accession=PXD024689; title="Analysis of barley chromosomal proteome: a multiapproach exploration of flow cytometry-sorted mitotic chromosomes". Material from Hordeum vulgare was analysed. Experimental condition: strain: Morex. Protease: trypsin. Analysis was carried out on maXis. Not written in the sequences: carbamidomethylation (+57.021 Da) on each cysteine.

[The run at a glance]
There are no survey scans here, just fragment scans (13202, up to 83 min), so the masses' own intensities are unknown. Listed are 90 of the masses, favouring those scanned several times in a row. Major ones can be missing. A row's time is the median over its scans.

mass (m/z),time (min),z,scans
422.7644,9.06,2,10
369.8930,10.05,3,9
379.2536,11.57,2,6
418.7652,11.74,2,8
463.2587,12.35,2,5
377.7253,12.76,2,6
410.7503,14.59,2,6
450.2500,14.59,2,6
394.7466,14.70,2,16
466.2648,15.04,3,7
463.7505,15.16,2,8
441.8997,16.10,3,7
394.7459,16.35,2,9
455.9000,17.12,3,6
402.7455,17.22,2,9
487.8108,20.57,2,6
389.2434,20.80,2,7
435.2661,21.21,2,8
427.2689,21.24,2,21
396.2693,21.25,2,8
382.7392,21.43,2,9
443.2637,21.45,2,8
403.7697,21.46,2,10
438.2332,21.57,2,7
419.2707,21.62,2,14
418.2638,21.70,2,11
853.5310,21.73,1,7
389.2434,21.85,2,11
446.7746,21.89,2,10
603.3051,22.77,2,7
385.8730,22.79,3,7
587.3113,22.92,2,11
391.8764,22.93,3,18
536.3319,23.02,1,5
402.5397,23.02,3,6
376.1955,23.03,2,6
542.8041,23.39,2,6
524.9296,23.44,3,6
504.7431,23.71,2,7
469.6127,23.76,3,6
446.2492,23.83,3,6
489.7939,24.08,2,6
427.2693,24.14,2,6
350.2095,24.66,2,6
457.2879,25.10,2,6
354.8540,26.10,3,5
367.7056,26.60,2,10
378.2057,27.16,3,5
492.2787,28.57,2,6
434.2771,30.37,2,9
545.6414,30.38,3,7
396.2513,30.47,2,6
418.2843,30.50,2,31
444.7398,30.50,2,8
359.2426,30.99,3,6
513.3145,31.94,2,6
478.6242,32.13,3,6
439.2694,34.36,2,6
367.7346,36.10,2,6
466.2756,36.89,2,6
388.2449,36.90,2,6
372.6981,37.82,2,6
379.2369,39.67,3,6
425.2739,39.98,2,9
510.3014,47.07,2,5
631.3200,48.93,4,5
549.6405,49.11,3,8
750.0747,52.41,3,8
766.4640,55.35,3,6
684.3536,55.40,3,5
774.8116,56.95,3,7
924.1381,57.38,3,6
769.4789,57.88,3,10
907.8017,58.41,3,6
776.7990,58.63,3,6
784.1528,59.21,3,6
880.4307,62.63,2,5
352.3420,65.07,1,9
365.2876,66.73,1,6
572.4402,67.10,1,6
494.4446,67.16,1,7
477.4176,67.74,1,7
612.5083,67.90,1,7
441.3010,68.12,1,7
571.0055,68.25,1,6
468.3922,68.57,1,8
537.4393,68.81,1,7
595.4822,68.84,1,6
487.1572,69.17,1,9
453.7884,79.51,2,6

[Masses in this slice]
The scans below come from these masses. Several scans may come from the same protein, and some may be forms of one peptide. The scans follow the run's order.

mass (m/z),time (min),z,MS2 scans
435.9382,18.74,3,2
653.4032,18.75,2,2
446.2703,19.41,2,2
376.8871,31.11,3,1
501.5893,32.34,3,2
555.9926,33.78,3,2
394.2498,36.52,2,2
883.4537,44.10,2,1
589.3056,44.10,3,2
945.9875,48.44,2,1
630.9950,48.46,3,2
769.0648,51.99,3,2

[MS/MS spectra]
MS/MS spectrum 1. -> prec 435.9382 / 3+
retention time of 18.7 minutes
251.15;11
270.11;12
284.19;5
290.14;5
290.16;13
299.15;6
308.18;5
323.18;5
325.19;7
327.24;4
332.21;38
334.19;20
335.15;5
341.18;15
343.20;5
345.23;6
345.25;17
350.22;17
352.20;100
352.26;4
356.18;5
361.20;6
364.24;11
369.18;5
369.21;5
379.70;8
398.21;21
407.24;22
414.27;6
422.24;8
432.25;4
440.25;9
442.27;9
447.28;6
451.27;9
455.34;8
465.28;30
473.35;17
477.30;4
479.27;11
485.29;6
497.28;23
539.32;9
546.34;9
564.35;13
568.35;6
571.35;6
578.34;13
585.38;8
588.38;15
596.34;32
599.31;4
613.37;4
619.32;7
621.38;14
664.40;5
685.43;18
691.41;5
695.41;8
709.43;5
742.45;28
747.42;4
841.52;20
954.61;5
Proposed peptide: TLHIVGPDKVVK
Probability: 0.99
Interpreted peaks: y3 (345.25), y4 (473.35), y5 (588.38), y6 (685.43), y7 (742.45), y8 (841.52), y9 (954.61), y10 2+ (546.34), b3 (352.20), b4 (465.28), b5 (564.35), b6 (621.38), y3-H2O (327.24), y4-H2O (455.34), y5-NH3 (571.35), b3-H2O (334.19), b4-H2O (447.28), internal LH (251.15), internal GPD (270.11), internal PDK (341.18), internal DKV (343.20), internal HIV (350.22), internal LHI (364.24), internal VGPD (369.18), internal GPDK (398.21), internal HIVG (407.24), internal PDKV (440.25), internal PDKVV (539.32)

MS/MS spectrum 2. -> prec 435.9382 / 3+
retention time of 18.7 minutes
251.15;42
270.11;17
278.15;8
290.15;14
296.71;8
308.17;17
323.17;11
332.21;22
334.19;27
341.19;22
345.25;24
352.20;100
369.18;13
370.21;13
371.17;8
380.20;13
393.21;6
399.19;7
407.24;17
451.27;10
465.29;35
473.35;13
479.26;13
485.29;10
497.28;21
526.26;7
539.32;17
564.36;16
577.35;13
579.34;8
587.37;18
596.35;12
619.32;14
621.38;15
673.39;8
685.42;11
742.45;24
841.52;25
Same precursor as scan 1 and at about the same time. Recurring here: that scan's b3, b4, b5, b6, y3, y4, y7 and y8.
Proposed peptide: TLHIVGPDKVVK
Probability: 0.99
Interpreted peaks: y3 (345.25), y4 (473.35), y7 (742.45), y8 (841.52), b3 (352.20), b4 (465.29), b5 (564.36), b6 (621.38), b3-H2O (334.19), internal LH (251.15), internal GPD (270.11), internal PDK (341.19), internal VGPD (369.18), internal HIVG (407.24), internal PDKVV (539.32)

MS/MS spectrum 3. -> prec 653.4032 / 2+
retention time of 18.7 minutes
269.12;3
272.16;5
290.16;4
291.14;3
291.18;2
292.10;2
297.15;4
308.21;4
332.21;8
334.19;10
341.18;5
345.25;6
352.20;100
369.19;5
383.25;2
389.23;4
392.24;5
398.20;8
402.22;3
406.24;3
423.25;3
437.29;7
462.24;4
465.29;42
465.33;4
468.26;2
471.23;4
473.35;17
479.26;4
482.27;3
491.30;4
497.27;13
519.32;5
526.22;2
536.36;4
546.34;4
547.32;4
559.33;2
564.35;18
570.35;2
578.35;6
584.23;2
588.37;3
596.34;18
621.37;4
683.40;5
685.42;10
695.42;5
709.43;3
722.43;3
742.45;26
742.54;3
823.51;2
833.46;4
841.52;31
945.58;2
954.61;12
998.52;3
Same neutral mass as scan 1, in a different charge state and at about the same time. The peaks in common include that scan's y3, y4, y5, y6, y7, y8, y9 and y10 2+.
Proposed peptide: TLHIVGPDKVVK
Probability: 0.99
Interpreted peaks: y3 (345.25), y4 (473.35), y5 (588.37), y6 (685.42), y7 (742.45), y8 (841.52), y9 (954.61), y10 2+ (546.34), b3 (352.20), b4 (465.29), b5 (564.35), b6 (621.37), b8 (833.46), y8-H2O (823.51), b3-H2O (334.19), a4 (437.29), a5 (536.36), internal PDK (341.18), internal GPDK (398.20)

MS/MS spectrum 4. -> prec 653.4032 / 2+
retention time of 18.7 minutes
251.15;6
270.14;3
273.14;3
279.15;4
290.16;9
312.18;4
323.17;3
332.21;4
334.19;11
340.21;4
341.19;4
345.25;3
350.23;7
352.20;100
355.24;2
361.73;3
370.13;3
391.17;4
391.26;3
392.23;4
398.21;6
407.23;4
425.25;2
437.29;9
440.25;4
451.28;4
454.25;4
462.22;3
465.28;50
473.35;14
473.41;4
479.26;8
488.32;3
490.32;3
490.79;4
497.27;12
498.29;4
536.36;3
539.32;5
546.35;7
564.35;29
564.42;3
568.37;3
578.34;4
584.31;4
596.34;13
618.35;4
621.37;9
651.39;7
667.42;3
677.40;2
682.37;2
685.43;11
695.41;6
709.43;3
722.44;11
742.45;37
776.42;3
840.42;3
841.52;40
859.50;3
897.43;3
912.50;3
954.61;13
Same precursor as scan 3 and at about the same time. Recurring here: scan 3's b5, b6, y3, y4, y6, y7, y8 and y9.
Proposed peptide: TLHIVGPDKVVK
Probability: 0.99
Interpreted peaks: y3 (345.25), y4 (473.35), y6 (685.43), y7 (742.45), y8 (841.52), y9 (954.61), b3 (352.20), b4 (465.28), b5 (564.35), b6 (621.37), y6-H2O (667.42), b3-H2O (334.19), b5-H2O (546.35), a4 (437.29), a5 (536.36), internal LH (251.15), internal GPDK (398.21), internal PDKV (440.25), internal PDKVV (539.32)

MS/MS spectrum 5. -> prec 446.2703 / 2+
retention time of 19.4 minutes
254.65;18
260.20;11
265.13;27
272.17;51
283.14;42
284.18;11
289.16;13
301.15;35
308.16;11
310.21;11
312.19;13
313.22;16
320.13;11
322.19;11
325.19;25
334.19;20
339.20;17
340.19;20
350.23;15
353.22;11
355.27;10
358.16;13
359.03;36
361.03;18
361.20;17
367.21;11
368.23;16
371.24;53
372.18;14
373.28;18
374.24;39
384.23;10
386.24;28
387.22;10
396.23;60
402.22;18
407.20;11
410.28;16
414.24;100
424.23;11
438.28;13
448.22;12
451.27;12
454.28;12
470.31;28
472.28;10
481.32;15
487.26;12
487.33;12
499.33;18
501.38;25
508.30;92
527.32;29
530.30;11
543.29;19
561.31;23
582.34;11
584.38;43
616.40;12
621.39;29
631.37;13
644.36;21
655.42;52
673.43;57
Proposed peptide: AFGDKLLK
Probability: 0.75
Other possibilities: other - 0.25
Interpreted peaks: y2 (260.20), y3 (373.28), y4 (501.38), y5 (616.40), y6 (673.43), y3-H2O (355.27), y6-H2O (655.42), b6-NH3 2+ (308.16)

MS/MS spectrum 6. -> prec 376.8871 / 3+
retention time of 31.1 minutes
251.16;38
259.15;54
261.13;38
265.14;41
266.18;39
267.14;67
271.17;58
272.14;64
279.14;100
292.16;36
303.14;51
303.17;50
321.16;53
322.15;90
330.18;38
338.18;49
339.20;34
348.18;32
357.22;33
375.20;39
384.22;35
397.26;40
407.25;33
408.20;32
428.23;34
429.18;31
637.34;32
Proposed peptide: unknown

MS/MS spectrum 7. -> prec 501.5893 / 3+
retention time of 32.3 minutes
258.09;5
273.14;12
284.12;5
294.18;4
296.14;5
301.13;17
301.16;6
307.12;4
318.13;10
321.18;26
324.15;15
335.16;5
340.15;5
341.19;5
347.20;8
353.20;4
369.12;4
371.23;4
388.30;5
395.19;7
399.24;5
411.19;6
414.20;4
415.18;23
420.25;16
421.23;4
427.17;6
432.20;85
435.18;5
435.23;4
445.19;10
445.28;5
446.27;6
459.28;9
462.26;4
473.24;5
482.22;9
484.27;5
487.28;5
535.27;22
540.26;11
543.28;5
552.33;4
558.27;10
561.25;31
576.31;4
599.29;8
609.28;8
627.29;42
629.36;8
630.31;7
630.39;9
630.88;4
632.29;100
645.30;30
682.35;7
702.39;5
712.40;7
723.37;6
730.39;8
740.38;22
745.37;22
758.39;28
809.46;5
Proposed peptide: HYGSISLIAEPCR
Probability: 0.99
Interpreted peaks: y3 (432.20), y4 (561.25), y5 (632.29), y6 (745.37), b2 (301.13), b4 (445.19), b5 (558.27), b6 (645.30), b7 (758.39), y2-NH3 (318.13), y3-H2O (414.20), y3-NH3 (415.18), b3-H2O (340.15), b4-H2O (427.17), b5-H2O (540.26), b6-H2O (627.29), b7-H2O (740.38), a2 (273.14), a7 (730.39), internal PC (258.09)

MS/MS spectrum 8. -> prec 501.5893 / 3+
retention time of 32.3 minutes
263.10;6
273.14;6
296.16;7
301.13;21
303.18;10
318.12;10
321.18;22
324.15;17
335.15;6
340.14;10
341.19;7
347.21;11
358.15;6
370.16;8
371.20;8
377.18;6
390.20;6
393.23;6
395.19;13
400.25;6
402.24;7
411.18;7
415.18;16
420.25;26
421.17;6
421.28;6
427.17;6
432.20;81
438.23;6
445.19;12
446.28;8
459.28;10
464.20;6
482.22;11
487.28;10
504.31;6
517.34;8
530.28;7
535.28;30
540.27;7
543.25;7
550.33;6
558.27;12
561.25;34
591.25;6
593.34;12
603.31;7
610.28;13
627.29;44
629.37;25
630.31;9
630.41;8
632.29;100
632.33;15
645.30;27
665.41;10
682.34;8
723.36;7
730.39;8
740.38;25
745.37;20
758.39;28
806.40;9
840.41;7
The same precursor as scan 7 and at about the same time. Recurring here: scan 7's b4, b5, b6, b7, y3, y4, y5 and y6.
Proposed peptide: HYGSISLIAEPCR
Probability: 0.99
Interpreted peaks: y2 (335.15), y3 (432.20), y4 (561.25), y5 (632.29), y6 (745.37), b2 (301.13), b3 (358.15), b4 (445.19), b5 (558.27), b6 (645.30), b7 (758.39), y2-NH3 (318.12), y3-NH3 (415.18), b3-H2O (340.14), b4-H2O (427.17), b6-H2O (627.29), b7-H2O (740.38), a2 (273.14), a5 (530.28), a7 (730.39)

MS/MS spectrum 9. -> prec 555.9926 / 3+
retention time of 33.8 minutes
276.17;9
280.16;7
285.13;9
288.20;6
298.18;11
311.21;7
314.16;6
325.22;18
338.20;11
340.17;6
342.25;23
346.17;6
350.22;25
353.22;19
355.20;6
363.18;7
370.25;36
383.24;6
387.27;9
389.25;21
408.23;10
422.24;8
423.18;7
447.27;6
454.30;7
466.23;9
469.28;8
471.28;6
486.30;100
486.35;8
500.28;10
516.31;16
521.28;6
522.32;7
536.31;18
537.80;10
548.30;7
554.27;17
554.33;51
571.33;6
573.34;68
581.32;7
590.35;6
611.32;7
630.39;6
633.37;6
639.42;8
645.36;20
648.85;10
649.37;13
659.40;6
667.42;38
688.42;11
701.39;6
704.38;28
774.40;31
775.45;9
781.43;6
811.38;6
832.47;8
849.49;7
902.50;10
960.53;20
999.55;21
Proposed peptide: KGAIPSLPKEEEVLR
Probability: 0.99
Interpreted peaks: y2 (288.20), y3 (387.27), y4 (516.31), y5 (645.36), y6 (774.40), y7 (902.50), y8 (999.55), y8 2+ (500.28), b4 (370.25), b6 (554.33), b7 (667.42), y9-NH3 2+ (548.30), b4-NH3 (353.22), a4 (342.25), a7 (639.42), internal IPS-H2O (280.16), internal IPS (298.18), internal PKE (355.20)

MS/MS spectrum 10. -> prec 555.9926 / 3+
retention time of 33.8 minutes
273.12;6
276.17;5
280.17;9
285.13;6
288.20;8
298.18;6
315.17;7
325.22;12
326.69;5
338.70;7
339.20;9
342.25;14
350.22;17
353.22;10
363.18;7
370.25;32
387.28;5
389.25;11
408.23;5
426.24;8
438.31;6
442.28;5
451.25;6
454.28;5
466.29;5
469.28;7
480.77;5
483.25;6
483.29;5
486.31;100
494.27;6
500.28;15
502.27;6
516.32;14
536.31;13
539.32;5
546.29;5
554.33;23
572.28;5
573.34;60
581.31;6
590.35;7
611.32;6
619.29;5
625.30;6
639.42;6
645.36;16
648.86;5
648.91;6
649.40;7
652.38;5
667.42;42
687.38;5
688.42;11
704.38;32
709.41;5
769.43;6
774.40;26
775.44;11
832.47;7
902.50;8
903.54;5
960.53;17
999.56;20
The same precursor as scan 9 and at about the same time. Shared peaks include that scan's y2, y3, y4, y5, y6, y7, y8 and y8 2+.
Proposed peptide: KGAIPSLPKEEEVLR
Probability: 0.99
Interpreted peaks: y2 (288.20), y3 (387.28), y4 (516.32), y5 (645.36), y6 (774.40), y7 (902.50), y8 (999.56), y8 2+ (500.28), y11 2+ (648.86), y14 2+ (769.43), b4 (370.25), b6 (554.33), b7 (667.42), b4-NH3 (353.22), b7-H2O (649.40), a4 (342.25), a7 (639.42), internal IPS-H2O (280.17), internal IPS (298.18), internal GAIP (339.20)

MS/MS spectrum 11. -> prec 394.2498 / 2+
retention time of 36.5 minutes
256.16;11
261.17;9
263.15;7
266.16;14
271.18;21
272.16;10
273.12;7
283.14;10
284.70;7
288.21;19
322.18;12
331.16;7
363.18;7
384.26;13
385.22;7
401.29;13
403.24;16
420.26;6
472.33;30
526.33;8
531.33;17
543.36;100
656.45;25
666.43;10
Proposed peptide: MLAAILR
Probability: 0.98
Interpreted peaks: y2 (288.21), y3 (401.29), y4 (472.33), y5 (543.36), y6 (656.45), y2-NH3 (271.18), y3-NH3 (384.26)

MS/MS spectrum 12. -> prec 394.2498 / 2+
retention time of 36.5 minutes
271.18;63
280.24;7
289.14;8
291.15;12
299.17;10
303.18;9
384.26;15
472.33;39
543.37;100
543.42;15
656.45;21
The same precursor as scan 11 and at about the same time. Shared peaks include scan 11's y4, y5 and y6.
Proposed peptide: MLAAILR
Probability: 0.98
Interpreted peaks: y4 (472.33), y5 (543.37), y6 (656.45), y2-NH3 (271.18), y3-NH3 (384.26)

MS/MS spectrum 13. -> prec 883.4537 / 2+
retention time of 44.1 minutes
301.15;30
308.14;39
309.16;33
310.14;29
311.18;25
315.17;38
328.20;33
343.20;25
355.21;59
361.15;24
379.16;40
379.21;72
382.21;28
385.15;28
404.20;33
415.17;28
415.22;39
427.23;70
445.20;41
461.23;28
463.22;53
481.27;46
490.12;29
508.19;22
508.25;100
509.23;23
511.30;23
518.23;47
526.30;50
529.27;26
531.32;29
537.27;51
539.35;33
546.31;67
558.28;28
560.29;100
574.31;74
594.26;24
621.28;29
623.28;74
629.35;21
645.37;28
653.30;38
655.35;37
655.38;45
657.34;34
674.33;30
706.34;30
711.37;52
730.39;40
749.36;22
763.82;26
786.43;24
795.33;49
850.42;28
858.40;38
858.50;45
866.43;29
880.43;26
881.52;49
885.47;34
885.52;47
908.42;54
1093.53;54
Proposed peptide: LGGGAAFVGKLGDDEFGR
Probability: 0.99
Interpreted peaks: y3 (379.21), y4 (508.25), y5 (623.28), y7 (795.33), y8 (908.42), y10 (1093.53), b6 (427.23), b7 (574.31), b9 (730.39), b10 (858.50), b8-H2O (655.35), a7 (546.31)

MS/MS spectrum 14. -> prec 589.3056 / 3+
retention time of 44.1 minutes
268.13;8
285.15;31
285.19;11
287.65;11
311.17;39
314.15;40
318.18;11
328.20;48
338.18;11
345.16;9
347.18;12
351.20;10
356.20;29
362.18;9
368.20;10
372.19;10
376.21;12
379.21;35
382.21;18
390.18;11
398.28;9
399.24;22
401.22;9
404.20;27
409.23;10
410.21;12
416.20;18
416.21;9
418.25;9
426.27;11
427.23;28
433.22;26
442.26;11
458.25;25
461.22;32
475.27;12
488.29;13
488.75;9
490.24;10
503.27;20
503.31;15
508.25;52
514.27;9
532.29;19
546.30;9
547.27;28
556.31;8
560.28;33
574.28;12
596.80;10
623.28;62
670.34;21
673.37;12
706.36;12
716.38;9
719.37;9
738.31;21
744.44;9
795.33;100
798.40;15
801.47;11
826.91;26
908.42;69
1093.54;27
Same neutral mass as scan 13, at another charge and at about the same time. Shared peaks include scan 13's b6, y3, y4, y5, y7, y8 and y10.
Proposed peptide: LGGGAAFVGKLGDDEFGR
Probability: 0.99
Interpreted peaks: y3 (379.21), y4 (508.25), y5 (623.28), y6 (738.31), y7 (795.33), y8 (908.42), y10 (1093.54), y10 2+ (547.27), y11 2+ (596.80), y12 2+ (670.34), y16 2+ (798.40), y17 2+ (826.91), b5 (356.20), b6 (427.23), b8 (673.37), y3-NH3 (362.18), y4-H2O (490.24), b5-H2O (338.18), b6-H2O (409.23), a5 (328.20), a6 (399.24), internal VGK (285.19), internal AFV (318.18), internal GAAF (347.18), internal VGKL (398.28)

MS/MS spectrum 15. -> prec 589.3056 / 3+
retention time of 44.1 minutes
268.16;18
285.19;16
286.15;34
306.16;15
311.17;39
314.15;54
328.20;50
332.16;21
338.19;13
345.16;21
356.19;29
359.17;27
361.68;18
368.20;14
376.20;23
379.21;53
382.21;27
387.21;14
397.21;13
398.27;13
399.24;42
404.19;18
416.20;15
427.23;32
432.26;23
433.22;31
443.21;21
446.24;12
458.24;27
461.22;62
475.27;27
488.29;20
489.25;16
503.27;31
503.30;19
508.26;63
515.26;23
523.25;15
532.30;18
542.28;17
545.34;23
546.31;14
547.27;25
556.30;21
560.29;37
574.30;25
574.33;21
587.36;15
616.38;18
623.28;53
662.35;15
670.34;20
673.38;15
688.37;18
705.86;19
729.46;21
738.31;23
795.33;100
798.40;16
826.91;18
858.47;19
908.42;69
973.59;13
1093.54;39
The same precursor as scan 14 and at about the same time. Shared peaks include scan 14's y6, y7, y8, y10, y10 2+, y12 2+, y16 2+ and y17 2+.
Proposed peptide: LGGGAAFVGKLGDDEFGR
Probability: 0.99
Interpreted peaks: y3 (379.21), y4 (508.26), y5 (623.28), y6 (738.31), y7 (795.33), y8 (908.42), y10 (1093.54), y10 2+ (547.27), y12 2+ (670.34), y13 2+ (705.86), y16 2+ (798.40), y17 2+ (826.91), b5 (356.19), b6 (427.23), b7 (574.30), b8 (673.38), b7-H2O (556.30), a5 (328.20), a6 (399.24), a7 (546.31), internal VGK (285.19), internal FVGK (432.26)

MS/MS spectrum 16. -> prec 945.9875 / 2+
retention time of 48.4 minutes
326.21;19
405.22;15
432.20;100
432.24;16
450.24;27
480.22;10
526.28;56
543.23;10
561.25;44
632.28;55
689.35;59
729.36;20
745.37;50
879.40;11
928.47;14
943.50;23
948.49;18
Compared with scan 7, the neutral mass is about 388.21 Da heavier. The peaks in common include scan 7's y3, y4, y5 and y6. Moved by the same mass: that scan's b2 to 689.35 (b6 here).
Proposed peptide: AAVFHYGSISLIAEPCR
Probability: 0.90
Interpreted peaks: y3 (432.20), y4 (561.25), y5 (632.28), y6 (745.37), b5 (526.28), b6 (689.35), y4-H2O (543.23), b9-H2O (928.47)

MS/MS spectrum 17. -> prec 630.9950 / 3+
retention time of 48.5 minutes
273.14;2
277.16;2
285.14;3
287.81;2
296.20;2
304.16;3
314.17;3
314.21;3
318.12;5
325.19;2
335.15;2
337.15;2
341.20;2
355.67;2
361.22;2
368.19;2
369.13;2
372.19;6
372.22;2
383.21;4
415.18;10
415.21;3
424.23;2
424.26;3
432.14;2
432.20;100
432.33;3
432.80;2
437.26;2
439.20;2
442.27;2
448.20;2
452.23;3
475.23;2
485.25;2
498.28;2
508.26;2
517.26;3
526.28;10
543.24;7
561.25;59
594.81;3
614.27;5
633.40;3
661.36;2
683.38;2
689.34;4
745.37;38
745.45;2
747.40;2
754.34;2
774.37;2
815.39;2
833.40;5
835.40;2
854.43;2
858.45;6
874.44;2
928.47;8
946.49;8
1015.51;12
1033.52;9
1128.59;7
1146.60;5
The same neutral mass as scan 16, in a different charge state and at about the same time. Recurring here: scan 16's b5, b6, y3, y4 and y6.
Proposed peptide: AAVFHYGSISLIAEPCR
Probability: 0.99
Interpreted peaks: y2 (335.15), y3 (432.20), y4 (561.25), y6 (745.37), y7 (858.45), b5 (526.28), b6 (689.34), b8 (833.40), b9 (946.49), b10 (1033.52), b10 2+ (517.26), b11 (1146.60), y2-NH3 (318.12), y3-NH3 (415.18), y4-H2O (543.24), y5-H2O (614.27), b8-H2O (815.39), b9-H2O (928.47), b10-H2O (1015.51), b10-H2O 2+ (508.26), b11-H2O (1128.59), a5 (498.28), internal FH (285.14), internal ISL-H2O (296.20), internal IAE (314.17), internal ISL (314.21), internal FHY (448.20)

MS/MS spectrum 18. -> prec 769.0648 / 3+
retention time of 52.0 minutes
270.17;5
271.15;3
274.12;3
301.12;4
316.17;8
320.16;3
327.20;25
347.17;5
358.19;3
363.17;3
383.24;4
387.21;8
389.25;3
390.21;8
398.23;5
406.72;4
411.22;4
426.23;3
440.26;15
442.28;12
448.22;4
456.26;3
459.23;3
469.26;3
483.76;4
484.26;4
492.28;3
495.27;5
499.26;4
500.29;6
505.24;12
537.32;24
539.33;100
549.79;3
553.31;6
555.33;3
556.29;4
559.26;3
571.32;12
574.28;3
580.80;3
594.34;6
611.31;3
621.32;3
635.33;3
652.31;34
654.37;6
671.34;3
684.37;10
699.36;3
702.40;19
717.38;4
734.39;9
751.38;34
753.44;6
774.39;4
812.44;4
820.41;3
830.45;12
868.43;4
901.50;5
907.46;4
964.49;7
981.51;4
Proposed peptide: MLAAILRDN(deam)GVDAGGVVFDSGAR
Probability: 0.70
Other possibilities: other - 0.30
Interpreted peaks: y4 (390.21), y5 (505.24), y6 (652.31), y7 (751.38), y9 (907.46), y10 (964.49), b3 (316.17), b4 (387.21), b5 (500.29), b13 2+ (671.34), internal DAGG (301.12)

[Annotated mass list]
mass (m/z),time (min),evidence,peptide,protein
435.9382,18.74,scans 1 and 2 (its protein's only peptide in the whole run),TLHIVGPDKVVK,PER1 (rests on one peptide)
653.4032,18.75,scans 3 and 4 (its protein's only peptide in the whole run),TLHIVGPDKVVK,PER1 (rests on one peptide)
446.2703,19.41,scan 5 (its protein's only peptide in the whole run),AFGDKLLK (uncertain),"protein-serine/threonine phosphatase (F2DSC0), if the peptide is right (rests on one peptide)"
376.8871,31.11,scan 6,unassigned,-
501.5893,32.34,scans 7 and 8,HYGSISLIAEPCR,fructokinase (F2E397)
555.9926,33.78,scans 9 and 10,KGAIPSLPKEEEVLR,fructokinase (F2E397)
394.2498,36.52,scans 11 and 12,MLAAILR,fructokinase (F2E397)
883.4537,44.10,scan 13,LGGGAAFVGKLGDDEFGR,fructokinase (F2E397)
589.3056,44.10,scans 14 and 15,LGGGAAFVGKLGDDEFGR,fructokinase (F2E397)
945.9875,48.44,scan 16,AAVFHYGSISLIAEPCR,fructokinase (F2E397)
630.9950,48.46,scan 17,AAVFHYGSISLIAEPCR,fructokinase (F2E397)
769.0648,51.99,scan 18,MLAAILRDN(deam)GVDAGGVVFDSGAR (uncertain),"fructokinase (F2E397), if the peptide is right"

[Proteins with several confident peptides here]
- Scans 7, 8, 9, 10, 11, 12, 13, 14, 15, 16 and 17: 5 peptides of fructokinase (LOC123445075, F2E397). These scans cover residues 51-75, 132-148 and 304-318 of its 323 residues. Scan 18 may belong here too.